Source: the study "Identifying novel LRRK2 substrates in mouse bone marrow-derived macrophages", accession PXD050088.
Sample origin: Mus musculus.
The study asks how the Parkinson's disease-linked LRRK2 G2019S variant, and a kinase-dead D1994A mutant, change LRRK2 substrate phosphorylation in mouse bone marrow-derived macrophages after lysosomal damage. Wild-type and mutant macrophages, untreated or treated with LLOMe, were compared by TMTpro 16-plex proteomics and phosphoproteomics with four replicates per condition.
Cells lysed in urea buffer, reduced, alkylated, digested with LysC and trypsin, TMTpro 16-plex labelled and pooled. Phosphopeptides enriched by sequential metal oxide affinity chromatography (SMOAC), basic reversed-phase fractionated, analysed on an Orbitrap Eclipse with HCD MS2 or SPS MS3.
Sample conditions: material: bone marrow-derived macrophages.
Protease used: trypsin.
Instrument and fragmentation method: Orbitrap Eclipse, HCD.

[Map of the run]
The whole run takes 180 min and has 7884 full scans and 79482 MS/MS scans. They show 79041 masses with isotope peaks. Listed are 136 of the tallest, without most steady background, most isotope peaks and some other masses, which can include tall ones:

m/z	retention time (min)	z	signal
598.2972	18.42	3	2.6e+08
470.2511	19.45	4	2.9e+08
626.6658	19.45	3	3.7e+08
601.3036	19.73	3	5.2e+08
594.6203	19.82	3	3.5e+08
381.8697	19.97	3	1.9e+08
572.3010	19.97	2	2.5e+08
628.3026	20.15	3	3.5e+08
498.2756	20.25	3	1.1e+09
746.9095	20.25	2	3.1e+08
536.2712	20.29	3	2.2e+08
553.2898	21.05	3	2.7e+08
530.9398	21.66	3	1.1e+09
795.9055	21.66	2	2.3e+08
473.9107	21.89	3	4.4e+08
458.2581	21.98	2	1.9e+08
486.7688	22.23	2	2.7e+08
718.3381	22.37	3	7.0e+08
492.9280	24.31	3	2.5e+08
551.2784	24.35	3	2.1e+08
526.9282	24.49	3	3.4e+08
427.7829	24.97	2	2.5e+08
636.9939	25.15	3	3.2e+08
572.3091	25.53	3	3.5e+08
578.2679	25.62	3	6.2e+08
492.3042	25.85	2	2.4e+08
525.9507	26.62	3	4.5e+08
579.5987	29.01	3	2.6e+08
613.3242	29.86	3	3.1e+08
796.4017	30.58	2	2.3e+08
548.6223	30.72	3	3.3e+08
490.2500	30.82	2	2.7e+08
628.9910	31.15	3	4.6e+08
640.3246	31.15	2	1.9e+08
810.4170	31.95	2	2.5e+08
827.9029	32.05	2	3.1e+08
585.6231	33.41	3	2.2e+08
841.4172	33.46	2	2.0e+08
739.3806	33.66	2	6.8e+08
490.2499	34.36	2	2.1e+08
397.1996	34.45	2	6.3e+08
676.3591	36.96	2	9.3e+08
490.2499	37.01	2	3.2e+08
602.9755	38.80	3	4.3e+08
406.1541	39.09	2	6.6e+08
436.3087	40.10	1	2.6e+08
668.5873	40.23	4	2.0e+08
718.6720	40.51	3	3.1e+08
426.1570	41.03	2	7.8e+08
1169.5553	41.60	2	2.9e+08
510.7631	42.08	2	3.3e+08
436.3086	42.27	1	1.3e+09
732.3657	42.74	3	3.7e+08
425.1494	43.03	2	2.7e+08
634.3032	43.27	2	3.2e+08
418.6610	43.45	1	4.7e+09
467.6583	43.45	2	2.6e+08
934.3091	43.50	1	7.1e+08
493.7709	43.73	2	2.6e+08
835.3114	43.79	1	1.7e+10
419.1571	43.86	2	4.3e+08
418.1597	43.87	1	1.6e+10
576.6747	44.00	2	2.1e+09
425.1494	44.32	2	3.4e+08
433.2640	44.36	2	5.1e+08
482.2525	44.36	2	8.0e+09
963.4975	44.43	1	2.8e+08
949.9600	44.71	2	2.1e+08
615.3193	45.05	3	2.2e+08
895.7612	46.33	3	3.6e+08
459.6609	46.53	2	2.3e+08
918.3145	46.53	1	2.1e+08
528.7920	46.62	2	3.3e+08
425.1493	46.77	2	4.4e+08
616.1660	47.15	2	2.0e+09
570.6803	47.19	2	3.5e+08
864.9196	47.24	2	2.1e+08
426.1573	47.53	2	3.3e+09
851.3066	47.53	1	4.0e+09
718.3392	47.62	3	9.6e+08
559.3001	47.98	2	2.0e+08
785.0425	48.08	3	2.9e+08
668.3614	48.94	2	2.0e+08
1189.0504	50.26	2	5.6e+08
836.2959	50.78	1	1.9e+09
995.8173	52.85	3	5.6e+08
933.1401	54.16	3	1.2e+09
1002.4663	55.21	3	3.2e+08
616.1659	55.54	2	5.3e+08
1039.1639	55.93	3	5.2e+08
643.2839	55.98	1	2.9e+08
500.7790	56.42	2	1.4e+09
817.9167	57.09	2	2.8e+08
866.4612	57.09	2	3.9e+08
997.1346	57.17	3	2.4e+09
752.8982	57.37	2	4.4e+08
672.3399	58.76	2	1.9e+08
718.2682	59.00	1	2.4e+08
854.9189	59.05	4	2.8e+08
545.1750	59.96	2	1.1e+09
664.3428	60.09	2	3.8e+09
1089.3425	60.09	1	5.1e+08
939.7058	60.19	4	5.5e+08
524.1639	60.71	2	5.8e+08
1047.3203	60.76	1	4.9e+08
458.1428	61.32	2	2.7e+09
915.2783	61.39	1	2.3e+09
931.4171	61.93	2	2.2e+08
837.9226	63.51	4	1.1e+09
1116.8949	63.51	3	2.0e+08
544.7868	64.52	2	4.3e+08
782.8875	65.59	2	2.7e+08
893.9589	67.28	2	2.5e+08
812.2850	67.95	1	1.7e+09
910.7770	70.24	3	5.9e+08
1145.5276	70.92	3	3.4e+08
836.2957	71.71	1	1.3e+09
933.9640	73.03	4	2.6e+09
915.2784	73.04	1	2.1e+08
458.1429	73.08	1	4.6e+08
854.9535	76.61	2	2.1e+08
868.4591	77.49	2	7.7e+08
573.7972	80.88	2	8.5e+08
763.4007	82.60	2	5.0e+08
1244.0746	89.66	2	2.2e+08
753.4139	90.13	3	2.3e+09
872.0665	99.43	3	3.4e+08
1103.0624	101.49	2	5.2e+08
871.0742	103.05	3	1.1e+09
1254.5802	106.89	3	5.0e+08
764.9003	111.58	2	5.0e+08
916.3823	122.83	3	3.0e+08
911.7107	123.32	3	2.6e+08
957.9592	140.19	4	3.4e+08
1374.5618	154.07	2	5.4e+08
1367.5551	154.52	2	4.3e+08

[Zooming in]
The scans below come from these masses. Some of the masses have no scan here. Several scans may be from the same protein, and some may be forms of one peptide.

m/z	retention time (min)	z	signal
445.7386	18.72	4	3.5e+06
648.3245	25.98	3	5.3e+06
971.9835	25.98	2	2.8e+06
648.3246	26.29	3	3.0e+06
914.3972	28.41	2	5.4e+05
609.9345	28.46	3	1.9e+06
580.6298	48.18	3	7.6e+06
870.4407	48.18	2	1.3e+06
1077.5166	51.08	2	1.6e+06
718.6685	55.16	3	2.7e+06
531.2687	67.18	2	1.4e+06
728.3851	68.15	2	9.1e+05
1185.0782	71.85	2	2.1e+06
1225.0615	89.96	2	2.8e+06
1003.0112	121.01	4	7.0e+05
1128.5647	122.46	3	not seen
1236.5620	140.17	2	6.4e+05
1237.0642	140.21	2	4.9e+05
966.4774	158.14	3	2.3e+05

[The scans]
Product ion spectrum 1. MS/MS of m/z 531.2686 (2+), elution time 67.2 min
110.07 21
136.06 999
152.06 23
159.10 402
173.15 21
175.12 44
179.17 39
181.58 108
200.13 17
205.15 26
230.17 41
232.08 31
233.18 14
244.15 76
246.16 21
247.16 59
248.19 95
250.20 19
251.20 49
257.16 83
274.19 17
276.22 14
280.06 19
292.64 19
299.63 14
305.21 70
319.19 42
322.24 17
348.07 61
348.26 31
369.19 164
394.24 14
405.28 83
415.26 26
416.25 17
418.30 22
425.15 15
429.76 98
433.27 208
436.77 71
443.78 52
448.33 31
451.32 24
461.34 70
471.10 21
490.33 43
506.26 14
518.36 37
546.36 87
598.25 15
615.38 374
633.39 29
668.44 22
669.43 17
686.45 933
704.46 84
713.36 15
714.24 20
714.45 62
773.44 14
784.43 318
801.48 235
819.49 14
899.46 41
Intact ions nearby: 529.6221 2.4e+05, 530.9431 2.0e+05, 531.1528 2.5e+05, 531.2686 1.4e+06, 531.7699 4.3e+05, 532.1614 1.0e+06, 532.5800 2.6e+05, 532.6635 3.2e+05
Peak annotations: no ion series assigned
Candidate: none found

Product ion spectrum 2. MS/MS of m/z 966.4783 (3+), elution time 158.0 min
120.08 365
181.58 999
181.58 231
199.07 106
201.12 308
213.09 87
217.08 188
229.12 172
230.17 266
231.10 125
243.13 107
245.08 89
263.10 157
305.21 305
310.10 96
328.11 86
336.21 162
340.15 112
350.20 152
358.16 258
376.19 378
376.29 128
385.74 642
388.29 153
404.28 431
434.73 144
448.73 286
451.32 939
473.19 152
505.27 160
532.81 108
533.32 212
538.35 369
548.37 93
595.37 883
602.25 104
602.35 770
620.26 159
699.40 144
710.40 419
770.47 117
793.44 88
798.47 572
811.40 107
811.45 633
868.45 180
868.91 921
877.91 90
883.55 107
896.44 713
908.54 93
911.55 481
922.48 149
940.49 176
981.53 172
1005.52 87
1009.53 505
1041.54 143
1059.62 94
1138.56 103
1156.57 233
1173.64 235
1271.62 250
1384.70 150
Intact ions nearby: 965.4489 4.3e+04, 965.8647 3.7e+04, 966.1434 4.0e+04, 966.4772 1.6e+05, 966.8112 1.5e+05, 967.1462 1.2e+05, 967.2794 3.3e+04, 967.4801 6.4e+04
Peak annotations:
y1 +K[TMTpro]: 451.32
y2 +S: 538.35
y3 +G: 595.37
y4 +D: 710.40
y5 +T: 811.45
y6 +E: 940.49
y7 +T: 1041.54
y8 +D: 1156.57
b1 +[TMTpro]-V: 404.28
b2 +E: 533.32
b5 +S[Phospho]PV: 896.44
b6 +I: 1009.53
b8 +FD: 1271.62
b9 +L: 1384.70
y5-H2O: 793.44
y6-H2O: 922.48
y8-H2O: 1138.56
b3-H3PO4: 602.35
b4-H3PO4: 699.40
b5-H3PO4: 798.47
b6-H3PO4: 911.55
b8-H3PO4: 1173.64
a1: 376.29
a5: 868.45
a6: 981.53
int DT-H2O: 199.07
int DL-CO: 201.12
int TE-H2O: 213.09
int DT: 217.08
int DL: 229.12
int TE: 231.10
int LE: 243.13
int ED: 245.08
int FD: 263.10
int DLE-H2O: 340.15
int DLE: 358.16
int IFD: 376.19
int DLED: 473.19
immonium F: 120.08
tag ion: 305.21
Candidate: [TMTpro]-VES[Phospho]PVIFDLEDLDTETDGSK[TMTpro]
How sure: 99%
Runners-up: n/a

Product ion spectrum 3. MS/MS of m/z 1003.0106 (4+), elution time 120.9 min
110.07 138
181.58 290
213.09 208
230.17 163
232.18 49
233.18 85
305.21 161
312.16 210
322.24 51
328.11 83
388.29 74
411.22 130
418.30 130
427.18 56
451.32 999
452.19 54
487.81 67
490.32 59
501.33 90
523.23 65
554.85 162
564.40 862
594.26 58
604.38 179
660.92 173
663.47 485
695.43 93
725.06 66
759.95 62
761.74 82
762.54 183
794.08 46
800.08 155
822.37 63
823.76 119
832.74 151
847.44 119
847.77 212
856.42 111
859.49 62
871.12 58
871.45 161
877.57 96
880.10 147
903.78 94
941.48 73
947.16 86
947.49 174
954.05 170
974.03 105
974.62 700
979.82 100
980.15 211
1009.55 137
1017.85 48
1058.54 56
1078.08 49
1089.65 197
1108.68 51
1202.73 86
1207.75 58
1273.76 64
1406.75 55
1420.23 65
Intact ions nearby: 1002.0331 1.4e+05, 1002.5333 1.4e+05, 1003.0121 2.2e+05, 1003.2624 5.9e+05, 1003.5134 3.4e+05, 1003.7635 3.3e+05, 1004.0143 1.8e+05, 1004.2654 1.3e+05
Peak annotations:
y1 +K[TMTpro]: 451.32
y2 +I: 564.40
y3 +V: 663.47
y4 +V: 762.54
y5 +D: 877.57
y6 +P: 974.62
y6++: 487.81
y7 +D: 1089.65
y8 +L: 1202.73
y9 +A: 1273.76
b1 +[TMTpro]-I: 418.30
b3++ +K[TMTpro]E: 490.32
b4 +E: 1108.68
b4++: 554.85
b5 +V: 1207.75
b5++: 604.38
b6++ +L: 660.92
b7-H3PO4++: 695.43
b8-H3PO4++: 759.95
b13-H3PO4++: 1058.54
int DP: 213.09
int PDV: 312.16
int DPD: 328.11
int PDVV: 411.22
int DPDV: 427.18
int AHQD: 452.19
immonium H: 110.07
tag ion: 305.21
Candidate: [TMTpro]-IK[TMTpro]EEVLS[Phospho]ES[Phospho]ETEAHQDAAALDPDVVIK[TMTpro]
How sure: 60%
Runners-up: [TMTpro]-IK[TMTpro]EEVLS[Phospho]ESET[Phospho]EAHQDAAALDPDVVIK[TMTpro] (40%)

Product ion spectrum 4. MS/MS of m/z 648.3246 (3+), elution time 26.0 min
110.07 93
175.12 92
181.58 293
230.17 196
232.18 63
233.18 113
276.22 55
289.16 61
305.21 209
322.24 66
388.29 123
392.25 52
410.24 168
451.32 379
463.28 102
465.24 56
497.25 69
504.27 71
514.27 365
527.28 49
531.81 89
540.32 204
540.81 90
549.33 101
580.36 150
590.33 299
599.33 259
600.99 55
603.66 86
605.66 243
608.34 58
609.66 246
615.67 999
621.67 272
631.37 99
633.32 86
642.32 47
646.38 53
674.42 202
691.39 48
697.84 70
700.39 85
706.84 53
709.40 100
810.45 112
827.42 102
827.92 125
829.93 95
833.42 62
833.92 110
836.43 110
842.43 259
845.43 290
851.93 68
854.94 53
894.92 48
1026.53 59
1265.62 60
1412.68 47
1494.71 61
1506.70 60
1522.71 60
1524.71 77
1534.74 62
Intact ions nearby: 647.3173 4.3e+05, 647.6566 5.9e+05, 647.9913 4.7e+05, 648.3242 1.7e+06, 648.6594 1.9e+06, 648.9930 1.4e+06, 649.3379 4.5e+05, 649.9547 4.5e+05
Peak annotations:
y1 +K[TMTpro]: 451.32
y2 +E: 580.36
y3 +E: 709.40
y4 +T: 810.45
y6 +SE: 1026.53
y3-H2O: 691.39
b3-NH3: 646.38
b5-H3PO4++: 410.24
b9-H3PO4: 1265.62
b9-H3PO4++: 633.32
b10-H3PO4++: 697.84
parent-H3PO4+++: 615.67
parent-H2O+++: 642.32
tag ion: 305.21
Candidate: [TMTpro]-TRTSS[Phospho]SETEEK[TMTpro]
How sure: 65%
Runners-up: [TMTpro]-TRTS[Phospho]SSETEEK[TMTpro] (30%)

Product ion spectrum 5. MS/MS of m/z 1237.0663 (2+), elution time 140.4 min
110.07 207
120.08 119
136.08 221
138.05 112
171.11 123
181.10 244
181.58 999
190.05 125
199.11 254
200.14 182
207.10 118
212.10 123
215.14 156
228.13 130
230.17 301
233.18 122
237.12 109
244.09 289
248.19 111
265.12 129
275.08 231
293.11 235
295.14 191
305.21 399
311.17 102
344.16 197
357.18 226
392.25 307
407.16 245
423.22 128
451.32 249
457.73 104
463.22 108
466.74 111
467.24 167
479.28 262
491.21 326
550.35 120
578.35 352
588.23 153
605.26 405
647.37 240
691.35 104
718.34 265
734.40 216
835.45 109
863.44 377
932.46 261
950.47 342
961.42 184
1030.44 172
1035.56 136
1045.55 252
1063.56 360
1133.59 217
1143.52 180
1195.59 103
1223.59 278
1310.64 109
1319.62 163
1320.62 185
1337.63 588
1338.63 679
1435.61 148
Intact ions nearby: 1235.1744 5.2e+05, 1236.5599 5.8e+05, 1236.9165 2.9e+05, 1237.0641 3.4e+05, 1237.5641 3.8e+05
Peak annotations:
y2 +TS: 207.10
b1 +[TMTpro]-S: 392.25
b2 +S: 479.28
b3 +V: 578.35
b6 +S[Phospho]SE: 961.42
b10: 1435.61
b4-H3PO4: 647.37
b5-H3PO4: 734.40
b6-H3PO4: 863.44
b7-H3PO4: 950.47
b7-H2O: 1030.44
b8-H3PO4: 1063.56
b8-H2O: 1143.52
b9-H3PO4: 1223.59
b10-H3PO4: 1337.63
a3: 550.35
int ENI: 357.18
int YEN: 407.16
int PTYE: 491.21
int PTYEN: 605.26
int PTYENI: 718.34
immonium Y: 136.08
tag ion: 305.21
b10-H3PO4 13C: 1338.63
Candidate: [TMTpro]-SSVS[Phospho]SESLC[Carbamidomethyl]NPTYENILTS isolated at M+1
How sure: 60%
Runners-up: [TMTpro]-SSVSS[Phospho]ESLC[Carbamidomethyl]NPTYENILTS isolated at M+1 (35%)

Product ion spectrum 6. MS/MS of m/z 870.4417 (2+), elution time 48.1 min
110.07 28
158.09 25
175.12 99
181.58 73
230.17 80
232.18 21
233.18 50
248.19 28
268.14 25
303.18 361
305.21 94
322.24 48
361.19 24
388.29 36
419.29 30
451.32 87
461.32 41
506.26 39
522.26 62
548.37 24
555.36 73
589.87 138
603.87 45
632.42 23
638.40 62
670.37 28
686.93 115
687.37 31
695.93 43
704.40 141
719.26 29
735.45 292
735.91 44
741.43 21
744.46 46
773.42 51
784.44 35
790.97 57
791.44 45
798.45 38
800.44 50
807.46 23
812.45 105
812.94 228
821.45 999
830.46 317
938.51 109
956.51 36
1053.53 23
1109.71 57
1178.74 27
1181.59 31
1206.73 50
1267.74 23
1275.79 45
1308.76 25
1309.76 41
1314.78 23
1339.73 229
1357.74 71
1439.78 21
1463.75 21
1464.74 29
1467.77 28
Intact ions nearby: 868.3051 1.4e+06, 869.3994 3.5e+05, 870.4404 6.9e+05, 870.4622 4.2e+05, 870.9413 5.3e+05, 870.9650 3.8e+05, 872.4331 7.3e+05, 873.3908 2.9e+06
Peak annotations:
y1 +R: 175.12
y3 +GA: 303.18
y7: 741.43
y8 +G: 798.45
b1 +[TMTpro]-R: 461.32
b3 +QD: 704.40
y1-NH3: 158.09
y10-H3PO4: 938.51
y11-H3PO4: 1053.53
y12-H3PO4: 1181.59
b3-NH3: 687.37
b4-H3PO4: 773.42
b10-H3PO4: 1339.73
b10-H3PO4++: 670.37
parent-H3PO4++: 821.45
tag ion: 305.21
Candidate: [TMTpro]-RQDS[Phospho]AGPILDGAR
How sure: 99%
Runners-up: n/a

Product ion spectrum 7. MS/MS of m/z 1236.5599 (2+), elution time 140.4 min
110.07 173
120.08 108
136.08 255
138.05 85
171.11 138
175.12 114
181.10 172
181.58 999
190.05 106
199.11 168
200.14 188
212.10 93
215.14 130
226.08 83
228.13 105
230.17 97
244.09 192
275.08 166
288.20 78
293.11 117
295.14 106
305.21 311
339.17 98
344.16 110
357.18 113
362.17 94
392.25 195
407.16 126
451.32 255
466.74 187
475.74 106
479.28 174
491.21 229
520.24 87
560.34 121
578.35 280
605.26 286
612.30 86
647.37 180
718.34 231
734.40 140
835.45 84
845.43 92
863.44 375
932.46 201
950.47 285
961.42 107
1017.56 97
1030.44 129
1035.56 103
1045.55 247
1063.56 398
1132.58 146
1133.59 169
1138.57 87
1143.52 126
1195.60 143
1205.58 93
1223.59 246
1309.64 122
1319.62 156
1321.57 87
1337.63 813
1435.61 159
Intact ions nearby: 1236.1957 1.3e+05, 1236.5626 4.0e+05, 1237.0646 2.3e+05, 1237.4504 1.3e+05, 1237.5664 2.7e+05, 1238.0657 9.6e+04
Peak annotations:
b1 +[TMTpro]-S: 392.25
b2 +S: 479.28
b3 +V: 578.35
b6 +S[Phospho]SE: 961.42
b9 +SLC[Carbamidomethyl]: 1321.57
b10 +N: 1435.61
b3-H2O: 560.34
b4-H3PO4: 647.37
b5-H3PO4: 734.40
b6-H3PO4: 863.44
b7-H3PO4: 950.47
b7-H2O: 1030.44
b8-H3PO4: 1063.56
b8-H2O: 1143.52
b9-H3PO4: 1223.59
b10-H3PO4: 1337.63
int ENI-H2O: 339.17
int PTY-H2O: 344.16
int ENI: 357.18
int PTY: 362.17
int YEN: 407.16
int PTYE: 491.21
int YENI: 520.24
int PTYEN: 605.26
int PTYENI: 718.34
immonium Y: 136.08
tag ion: 305.21
Candidate: [TMTpro]-SSVS[Phospho]SESLC[Carbamidomethyl]NPTYENILTS
How sure: 75%
Runners-up: [TMTpro]-SSVSS[Phospho]ESLC[Carbamidomethyl]NPTYENILTS (25%)

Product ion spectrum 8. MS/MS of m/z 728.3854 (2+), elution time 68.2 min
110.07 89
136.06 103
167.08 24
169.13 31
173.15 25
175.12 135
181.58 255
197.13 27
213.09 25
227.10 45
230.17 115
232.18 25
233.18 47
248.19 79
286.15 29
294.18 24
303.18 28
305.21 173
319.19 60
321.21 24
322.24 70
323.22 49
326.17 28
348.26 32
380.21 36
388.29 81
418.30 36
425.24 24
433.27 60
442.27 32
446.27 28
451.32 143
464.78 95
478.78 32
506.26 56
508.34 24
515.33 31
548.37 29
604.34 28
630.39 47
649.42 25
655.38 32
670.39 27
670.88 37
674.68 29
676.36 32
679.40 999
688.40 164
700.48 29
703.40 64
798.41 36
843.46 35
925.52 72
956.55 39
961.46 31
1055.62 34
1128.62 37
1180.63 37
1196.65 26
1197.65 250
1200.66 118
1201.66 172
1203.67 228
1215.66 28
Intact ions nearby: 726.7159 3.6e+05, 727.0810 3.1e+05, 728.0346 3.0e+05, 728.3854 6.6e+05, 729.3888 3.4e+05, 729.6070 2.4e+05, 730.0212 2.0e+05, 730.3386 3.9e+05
Peak annotations:
y1 +R: 175.12
y2 +Q: 303.18
y4 +LV: 515.33
b1 +[TMTpro]-Q: 433.27
b3 +GN: 604.34
b4 +V: 703.40
y2-NH3: 286.15
y6-H3PO4: 655.38
y9-H3PO4: 925.52
b6-H3PO4: 843.46
b7-H3PO4: 956.55
b8-H3PO4: 1055.62
parent-H3PO4++: 679.40
tag ion: 305.21
Candidate: [TMTpro]-QGNVAS[Phospho]LVQR
How sure: 99%
Runners-up: n/a

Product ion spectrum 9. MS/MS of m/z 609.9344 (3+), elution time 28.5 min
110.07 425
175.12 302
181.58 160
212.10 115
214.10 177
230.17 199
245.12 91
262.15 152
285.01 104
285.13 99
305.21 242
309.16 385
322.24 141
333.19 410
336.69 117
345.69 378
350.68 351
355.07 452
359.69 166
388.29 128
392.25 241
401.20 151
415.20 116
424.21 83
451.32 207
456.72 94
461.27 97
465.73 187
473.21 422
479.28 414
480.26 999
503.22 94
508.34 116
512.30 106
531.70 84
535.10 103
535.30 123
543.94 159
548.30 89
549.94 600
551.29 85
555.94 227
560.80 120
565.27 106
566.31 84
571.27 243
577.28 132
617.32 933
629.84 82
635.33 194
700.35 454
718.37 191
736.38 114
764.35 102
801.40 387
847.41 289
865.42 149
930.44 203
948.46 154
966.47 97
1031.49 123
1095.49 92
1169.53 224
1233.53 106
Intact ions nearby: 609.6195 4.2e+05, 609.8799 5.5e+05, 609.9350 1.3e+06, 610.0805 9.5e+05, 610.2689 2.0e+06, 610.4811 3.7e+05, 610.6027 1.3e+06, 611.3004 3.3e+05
Peak annotations:
y1 +R: 175.12
y2 +S: 262.15
y3 +A: 333.19
y4 +F: 480.26
y5 +H: 617.32
y5++: 309.16
y6 +M[Oxidation]: 764.35
y9 +TET: 1095.49
b1 +[TMTpro]-S: 392.25
b2 +S: 479.28
b3 +S: 566.31
y2-NH3: 245.12
y6-CH4SO: 700.35
y7-CH4SO: 801.40
y8-CH4SO: 930.44
y9-CH4SO: 1031.49
b2-H2O: 461.27
b3-H2O: 548.30
b4-H3PO4: 635.33
b5-H3PO4: 736.38
b7-H3PO4: 966.47
parent-H3PO4+++: 577.28
immonium H: 110.07
tag ion: 305.21
Candidate: [TMTpro]-SSSS[Phospho]TETM[Oxidation]HFASR
How sure: 90%
Runners-up: n/a

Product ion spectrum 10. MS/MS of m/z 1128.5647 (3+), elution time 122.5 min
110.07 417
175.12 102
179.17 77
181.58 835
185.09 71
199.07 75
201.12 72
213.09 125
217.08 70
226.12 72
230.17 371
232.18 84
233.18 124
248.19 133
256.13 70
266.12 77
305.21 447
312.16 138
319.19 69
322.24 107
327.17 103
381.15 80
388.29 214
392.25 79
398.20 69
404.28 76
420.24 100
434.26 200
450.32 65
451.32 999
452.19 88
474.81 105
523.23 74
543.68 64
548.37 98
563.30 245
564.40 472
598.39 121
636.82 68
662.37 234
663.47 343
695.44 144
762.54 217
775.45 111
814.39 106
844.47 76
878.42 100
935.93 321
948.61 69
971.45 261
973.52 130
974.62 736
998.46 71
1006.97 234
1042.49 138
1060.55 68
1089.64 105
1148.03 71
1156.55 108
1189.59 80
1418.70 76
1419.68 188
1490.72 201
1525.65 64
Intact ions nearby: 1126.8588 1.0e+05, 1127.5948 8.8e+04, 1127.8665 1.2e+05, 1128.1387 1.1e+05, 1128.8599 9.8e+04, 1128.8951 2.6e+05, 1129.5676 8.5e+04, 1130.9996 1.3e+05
Peak annotations:
y1 +K[TMTpro]: 451.32
y2 +I: 564.40
y3 +V: 663.47
y4 +V: 762.54
y6 +PD: 974.62
y7 +D: 1089.64
b1 +[TMTpro]-E: 434.26
b2 +E: 563.30
b3 +V: 662.37
b4 +L: 775.45
b18++: 1148.03
b5-H3PO4: 844.47
b6-H3PO4: 973.52
b7-H3PO4: 1060.55
b8-H3PO4: 1189.59
b10-H3PO4: 1419.68
b11-H3PO4: 1490.72
b12-H3PO4++: 814.39
b13-H3PO4++: 878.42
b14-H3PO4++: 935.93
b15-H3PO4++: 971.45
b16-H3PO4++: 1006.97
b17-H3PO4++: 1042.49
b19-H3PO4++: 1156.55
int DP-CO: 185.09
int ES-H2O: 199.07
int DP: 213.09
int ES: 217.08
int HQ: 266.12
int PDV: 312.16
int HQD: 381.15
int AHQD: 452.19
immonium H: 110.07
tag ion: 305.21
Candidate: [TMTpro]-EEVLS[Phospho]ESETEAHQDAAALDPDVVIK[TMTpro]
How sure: 75%
Runners-up: [TMTpro]-EEVLSES[Phospho]ETEAHQDAAALDPDVVIK[TMTpro] (15%)

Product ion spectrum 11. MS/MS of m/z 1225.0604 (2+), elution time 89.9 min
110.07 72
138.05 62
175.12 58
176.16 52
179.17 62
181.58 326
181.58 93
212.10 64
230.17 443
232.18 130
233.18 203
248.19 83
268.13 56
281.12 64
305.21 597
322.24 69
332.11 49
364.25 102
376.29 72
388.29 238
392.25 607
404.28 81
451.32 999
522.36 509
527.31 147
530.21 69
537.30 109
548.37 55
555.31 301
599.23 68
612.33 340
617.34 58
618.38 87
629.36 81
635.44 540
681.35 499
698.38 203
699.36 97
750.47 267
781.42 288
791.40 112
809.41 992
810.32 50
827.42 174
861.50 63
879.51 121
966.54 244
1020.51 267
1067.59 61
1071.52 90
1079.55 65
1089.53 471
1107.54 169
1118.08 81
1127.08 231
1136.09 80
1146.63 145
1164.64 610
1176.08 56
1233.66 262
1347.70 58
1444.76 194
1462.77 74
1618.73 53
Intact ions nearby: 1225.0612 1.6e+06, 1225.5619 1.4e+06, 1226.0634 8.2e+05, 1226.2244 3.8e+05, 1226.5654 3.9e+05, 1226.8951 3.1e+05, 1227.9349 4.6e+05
Peak annotations:
y1 +K[TMTpro]: 451.32
y2 +A: 522.36
y3 +L: 635.44
y4 +D: 750.47
y5 +E: 879.51
y6 +S: 966.54
y7 +T: 1067.59
y8 +P: 1164.64
b1 +[TMTpro]-S: 392.25
b2 +Y: 555.31
b3 +G: 612.33
y5-H2O: 861.50
y8-H2O: 1146.63
y9-H3PO4: 1233.66
y9-H3PO4++: 617.34
y10-H3PO4: 1347.70
y11-H3PO4: 1444.76
b2-H2O: 537.30
b4-H3PO4: 681.35
b5-H3PO4: 809.41
b7-H3PO4: 1020.51
a1: 364.25
a2: 527.31
parent-H3PO4++: 1176.08
int PN: 212.10
int SED: 332.11
int PTSED: 530.21
tag ion: 305.21
Candidate: [TMTpro]-SYGS[Phospho]QPNS[Phospho]PTSEDLAK[TMTpro]
How sure: 98%
Runners-up: n/a

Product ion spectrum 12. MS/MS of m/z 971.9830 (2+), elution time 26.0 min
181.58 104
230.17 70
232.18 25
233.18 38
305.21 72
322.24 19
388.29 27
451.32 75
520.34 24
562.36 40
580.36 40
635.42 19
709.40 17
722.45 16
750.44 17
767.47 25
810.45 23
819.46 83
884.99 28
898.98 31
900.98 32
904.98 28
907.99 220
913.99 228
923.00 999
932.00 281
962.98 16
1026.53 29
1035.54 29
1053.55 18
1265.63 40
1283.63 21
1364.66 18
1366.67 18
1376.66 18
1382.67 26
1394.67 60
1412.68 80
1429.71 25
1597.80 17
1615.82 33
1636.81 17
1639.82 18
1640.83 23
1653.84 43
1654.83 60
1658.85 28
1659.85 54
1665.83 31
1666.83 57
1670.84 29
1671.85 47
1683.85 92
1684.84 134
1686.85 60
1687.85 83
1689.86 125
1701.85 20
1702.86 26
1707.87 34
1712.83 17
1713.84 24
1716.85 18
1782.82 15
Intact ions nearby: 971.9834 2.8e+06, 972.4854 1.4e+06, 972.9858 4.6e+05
Peak annotations:
y1 +K[TMTpro]: 451.32
y2 +E: 580.36
y3 +E: 709.40
y4 +T: 810.45
y6 +SE: 1026.53
b2 +[TMTpro]-TR: 562.36
b4 +TS: 750.44
y9-H3PO4: 1283.63
b5-H3PO4: 819.46
b7-H3PO4: 1035.54
b9-H3PO4: 1265.63
b10-H3PO4: 1394.67
a3: 635.42
a4: 722.45
parent-H3PO4++: 923.00
parent-H2O++: 962.98
tag ion: 305.21
Candidate: [TMTpro]-TRTSS[Phospho]SETEEK[TMTpro]
How sure: 90%
Runners-up: n/a

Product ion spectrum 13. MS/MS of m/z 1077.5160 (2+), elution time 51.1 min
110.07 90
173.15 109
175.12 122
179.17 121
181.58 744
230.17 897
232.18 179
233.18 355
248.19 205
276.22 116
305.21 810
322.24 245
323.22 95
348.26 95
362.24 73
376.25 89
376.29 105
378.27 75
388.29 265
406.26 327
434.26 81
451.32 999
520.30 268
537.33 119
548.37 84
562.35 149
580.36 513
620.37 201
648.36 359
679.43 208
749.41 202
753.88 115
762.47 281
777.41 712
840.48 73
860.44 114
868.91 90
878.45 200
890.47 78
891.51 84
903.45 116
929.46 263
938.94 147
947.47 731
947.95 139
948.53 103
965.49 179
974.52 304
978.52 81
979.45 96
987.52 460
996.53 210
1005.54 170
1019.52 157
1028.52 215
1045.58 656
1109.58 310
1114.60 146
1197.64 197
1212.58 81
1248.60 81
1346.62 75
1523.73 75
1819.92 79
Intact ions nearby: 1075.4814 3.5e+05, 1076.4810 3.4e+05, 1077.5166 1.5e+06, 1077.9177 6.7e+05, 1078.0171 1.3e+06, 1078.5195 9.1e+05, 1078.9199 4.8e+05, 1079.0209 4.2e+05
Peak annotations:
y1 +K[TMTpro]: 451.32
y2 +E: 580.36
y3 +V: 679.43
y7: 1109.58
b1 +[TMTpro]-T: 406.26
b2 +N: 520.30
b3 +Q: 648.36
b4 +E: 777.41
b5 +T: 878.45
y2-H2O: 562.35
y4-CH4SO: 762.47
y5-CH4SO: 891.51
y6-CH4SO: 948.53
y7-CH4SO: 1045.58
y8-CH4SO: 1212.58
b5-H2O: 860.44
b6-H3PO4: 947.47
a1: 378.27
a3: 620.37
a4: 749.41
parent-H3PO4++: 1028.52
tag ion: 305.21
Candidate: [TMTpro]-TNQETS[Phospho]PGEM[Oxidation]VEK[TMTpro]
How sure: 95%
Runners-up: n/a

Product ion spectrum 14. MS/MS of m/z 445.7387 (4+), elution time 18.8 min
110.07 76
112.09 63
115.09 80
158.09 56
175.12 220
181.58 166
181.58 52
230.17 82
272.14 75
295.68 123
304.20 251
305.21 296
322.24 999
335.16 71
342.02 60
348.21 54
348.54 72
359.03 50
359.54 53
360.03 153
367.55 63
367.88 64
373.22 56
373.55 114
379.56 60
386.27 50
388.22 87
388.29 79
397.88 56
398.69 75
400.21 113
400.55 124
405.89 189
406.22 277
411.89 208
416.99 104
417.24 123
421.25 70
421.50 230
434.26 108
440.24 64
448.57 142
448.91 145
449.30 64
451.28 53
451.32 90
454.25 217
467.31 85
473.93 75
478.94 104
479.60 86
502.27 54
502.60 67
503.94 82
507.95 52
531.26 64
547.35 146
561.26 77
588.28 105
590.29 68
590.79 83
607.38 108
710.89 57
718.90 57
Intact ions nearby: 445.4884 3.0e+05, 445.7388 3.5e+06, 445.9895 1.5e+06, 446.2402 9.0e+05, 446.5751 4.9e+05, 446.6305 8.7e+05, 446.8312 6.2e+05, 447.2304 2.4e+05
Peak annotations:
y1 +R: 175.12
y3 +EL: 417.24
b1 +[TMTpro]-E: 434.26
b2++ +R: 295.68
y1-NH3: 158.09
y3-NH3: 400.21
immonium R-NH3: 112.09
tag ion: 305.21
Candidate: [TMTpro]-ERMREDLEELR
How sure: 40%
Runners-up: another sequence or form (60%)

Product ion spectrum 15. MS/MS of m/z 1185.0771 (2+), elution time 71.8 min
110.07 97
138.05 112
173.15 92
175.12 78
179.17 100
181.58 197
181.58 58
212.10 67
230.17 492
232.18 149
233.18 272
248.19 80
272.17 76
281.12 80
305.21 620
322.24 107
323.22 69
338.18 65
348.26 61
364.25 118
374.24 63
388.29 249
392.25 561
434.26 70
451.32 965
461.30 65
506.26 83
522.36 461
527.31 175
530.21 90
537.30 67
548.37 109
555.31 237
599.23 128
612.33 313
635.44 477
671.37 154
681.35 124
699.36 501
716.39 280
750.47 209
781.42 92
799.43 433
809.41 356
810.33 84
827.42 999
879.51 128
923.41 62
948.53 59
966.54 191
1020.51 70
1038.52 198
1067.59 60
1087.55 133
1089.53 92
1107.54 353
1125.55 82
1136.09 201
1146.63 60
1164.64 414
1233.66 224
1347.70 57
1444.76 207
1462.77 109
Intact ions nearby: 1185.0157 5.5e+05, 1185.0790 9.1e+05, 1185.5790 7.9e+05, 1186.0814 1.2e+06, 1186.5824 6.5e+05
Against scan 11, this peptide measures about 79.97 Da lighter. The peaks in common include that scan's y1, y2, y3, y4, y5, y6, y7 and y8.
Peak annotations:
y1 +K[TMTpro]: 451.32
y2 +A: 522.36
y3 +L: 635.44
y4 +D: 750.47
y5 +E: 879.51
y6 +S: 966.54
y7 +T: 1067.59
y8 +P: 1164.64
b1 +[TMTpro]-S: 392.25
b2 +Y: 555.31
b3 +G: 612.33
b4 +S: 699.36
b5 +Q: 827.42
b7 +PN: 1038.52
y6-H2O: 948.53
y8-H2O: 1146.63
y9-H3PO4: 1233.66
y10-H3PO4: 1347.70
y11-H3PO4: 1444.76
b2-H2O: 537.30
b4-H2O: 681.35
b5-H2O: 809.41
b7-H2O: 1020.51
b8-H3PO4: 1107.54
a1: 364.25
a2: 527.31
a4: 671.37
a5: 799.43
parent-H3PO4++: 1136.09
int PN: 212.10
int PTSED: 530.21
tag ion: 305.21
Candidate: [TMTpro]-SYGSQPNS[Phospho]PTSEDLAK[TMTpro]
How sure: 99%
Runners-up: n/a

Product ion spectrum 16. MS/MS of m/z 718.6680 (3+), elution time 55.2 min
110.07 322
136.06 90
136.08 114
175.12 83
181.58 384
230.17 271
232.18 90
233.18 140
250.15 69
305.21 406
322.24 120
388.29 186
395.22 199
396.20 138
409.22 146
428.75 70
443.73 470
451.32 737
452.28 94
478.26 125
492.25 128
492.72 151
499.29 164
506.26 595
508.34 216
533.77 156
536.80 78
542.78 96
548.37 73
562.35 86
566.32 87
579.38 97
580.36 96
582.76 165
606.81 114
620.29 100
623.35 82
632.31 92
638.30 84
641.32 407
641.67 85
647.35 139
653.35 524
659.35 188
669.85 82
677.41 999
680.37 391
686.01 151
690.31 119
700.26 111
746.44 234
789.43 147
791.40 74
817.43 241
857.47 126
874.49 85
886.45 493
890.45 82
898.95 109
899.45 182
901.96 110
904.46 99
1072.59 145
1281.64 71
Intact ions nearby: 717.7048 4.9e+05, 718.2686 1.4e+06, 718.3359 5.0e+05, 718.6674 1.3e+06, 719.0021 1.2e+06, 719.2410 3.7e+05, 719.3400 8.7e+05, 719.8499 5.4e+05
Peak annotations:
y1 +K[TMTpro]: 451.32
y2 +E: 580.36
y3 +P: 677.41
b1 +[TMTpro]-F: 452.28
b2 +N: 566.32
b3 +G: 623.35
b4 +G: 680.37
b5 +H: 817.43
b5++: 409.22
b6++ +S[Phospho]: 492.72
y2-H2O: 562.35
y4-H3PO4: 746.44
y5-H3PO4: 874.49
y7-H3PO4: 1072.59
y7-H3PO4++: 536.80
b6-H3PO4: 886.45
b6-H3PO4++: 443.73
b7-H3PO4++: 492.25
b8-H3PO4++: 542.78
b8-H2O++: 582.76
b9-H3PO4++: 606.81
b10-H3PO4++: 690.31
a5: 789.43
parent-H3PO4+++: 686.01
immonium H: 110.07
tag ion: 305.21
Candidate: [TMTpro]-FNGGHS[Phospho]PTQS[Phospho]PEK[TMTpro]
How sure: 99%
Runners-up: n/a

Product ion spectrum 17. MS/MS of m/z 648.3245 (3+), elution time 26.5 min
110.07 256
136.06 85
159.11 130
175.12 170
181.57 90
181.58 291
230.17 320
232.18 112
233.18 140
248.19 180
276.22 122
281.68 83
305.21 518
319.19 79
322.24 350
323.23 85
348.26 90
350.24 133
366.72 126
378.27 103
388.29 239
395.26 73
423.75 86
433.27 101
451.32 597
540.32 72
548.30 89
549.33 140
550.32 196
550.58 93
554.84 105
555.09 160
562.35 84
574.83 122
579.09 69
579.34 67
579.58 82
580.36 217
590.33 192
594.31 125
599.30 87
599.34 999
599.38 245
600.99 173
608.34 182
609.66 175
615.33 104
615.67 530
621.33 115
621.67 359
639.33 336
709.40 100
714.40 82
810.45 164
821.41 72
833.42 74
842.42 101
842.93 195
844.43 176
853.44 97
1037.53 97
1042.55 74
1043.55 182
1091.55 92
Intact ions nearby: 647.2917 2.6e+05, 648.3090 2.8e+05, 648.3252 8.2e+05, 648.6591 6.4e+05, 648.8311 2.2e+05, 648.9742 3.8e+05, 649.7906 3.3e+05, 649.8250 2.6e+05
Same neutral mass as scan 12, in a different charge state and at about the same time. A modification may sit on another residue here, which would move the fragments between the two sites. Shared peaks include scan 12's y1, y2, y3 and y4.
Peak annotations:
y1 +K[TMTpro]: 451.32
y2 +E: 580.36
y3 +E: 709.40
y4 +T: 810.45
b2++ +[TMTpro]-TR: 281.68
y2-H2O: 562.35
b4-H3PO4++: 366.72
a1: 378.27
parent-H3PO4+++: 615.67
tag ion: 305.21
Candidate: [TMTpro]-TRTS[Phospho]SSETEEK[TMTpro]
How sure: 65%
Runners-up: [TMTpro]-TRT[Phospho]SSSETEEK[TMTpro] (20%); [TMTpro]-T[Phospho]RTSSSETEEK[TMTpro] (10%)

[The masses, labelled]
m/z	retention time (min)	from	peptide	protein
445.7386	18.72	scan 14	[TMTpro]-ERMREDLEELR (only a guess)	Cgnl1, if the peptide is right
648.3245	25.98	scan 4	[TMTpro]-TRTSS[Phospho]SETEEK[TMTpro] (site uncertain)	Cd2ap
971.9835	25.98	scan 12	[TMTpro]-TRTSS[Phospho]SETEEK[TMTpro]	Cd2ap
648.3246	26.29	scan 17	[TMTpro]-TRTS[Phospho]SSETEEK[TMTpro] (site uncertain)	Cd2ap
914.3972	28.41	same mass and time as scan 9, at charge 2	[TMTpro]-SSSS[Phospho]TETM[Oxidation]HFASR	Dennd4a
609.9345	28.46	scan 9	[TMTpro]-SSSS[Phospho]TETM[Oxidation]HFASR	Dennd4a
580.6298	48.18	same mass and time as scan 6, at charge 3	[TMTpro]-RQDS[Phospho]AGPILDGAR	Cgnl1
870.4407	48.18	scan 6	[TMTpro]-RQDS[Phospho]AGPILDGAR	Cgnl1
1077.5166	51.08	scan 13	[TMTpro]-TNQETS[Phospho]PGEM[Oxidation]VEK[TMTpro]	Dennd4a
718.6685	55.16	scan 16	[TMTpro]-FNGGHS[Phospho]PTQS[Phospho]PEK[TMTpro]	Cd2ap
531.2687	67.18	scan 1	unknown	-
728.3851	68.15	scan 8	[TMTpro]-QGNVAS[Phospho]LVQR	Cd2ap
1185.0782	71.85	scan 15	[TMTpro]-SYGSQPNS[Phospho]PTSEDLAK[TMTpro]	Cgnl1
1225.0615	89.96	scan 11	[TMTpro]-SYGS[Phospho]QPNS[Phospho]PTSEDLAK[TMTpro]	Cgnl1
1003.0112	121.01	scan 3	[TMTpro]-IK[TMTpro]EEVLS[Phospho]ES[Phospho]ETEAHQDAAALDPDVVIK[TMTpro] (site uncertain)	Anapc4
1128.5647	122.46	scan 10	[TMTpro]-EEVLS[Phospho]ESETEAHQDAAALDPDVVIK[TMTpro] (site uncertain)	Anapc4
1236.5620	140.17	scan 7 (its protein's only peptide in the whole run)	[TMTpro]-SSVS[Phospho]SESLC[Carbamidomethyl]NPTYENILTS (site uncertain)	Ms4a6d (rests on one peptide)
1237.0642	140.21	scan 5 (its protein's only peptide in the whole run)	[TMTpro]-SSVS[Phospho]SESLC[Carbamidomethyl]NPTYENILTS isolated at M+1 (site uncertain)	Ms4a6d (rests on one peptide)
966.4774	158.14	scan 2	[TMTpro]-VES[Phospho]PVIFDLEDLDTETDGSK[TMTpro]	Dennd4a

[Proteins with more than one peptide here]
- Scans 2, 9 and 13: 3 peptides of DENN domain containing 4A (Dennd4a, E9Q8V6). These scans cover residues 1048-1060, 1115-1134 and 1509-1521 of its 1869 residues.
- Scans 3 and 10: 2 peptides of Anaphase-promoting complex subunit 4 (Anapc4, Q91W96). These scans cover residues 771-797 of its 807 residues.
- Scans 4, 8, 12, 16 and 17: 3 peptides of CD2-associated protein (Cd2ap, Q9JLQ0). These scans cover residues 75-84, 229-239 and 505-517 of its 637 residues.
- Scans 6, 11 and 15: 2 peptides of Cingulin-like protein 1 (Cgnl1, Q6AW69). These scans cover residues 196-211 and 281-293 of its 1297 residues. Scan 14 may belong here too.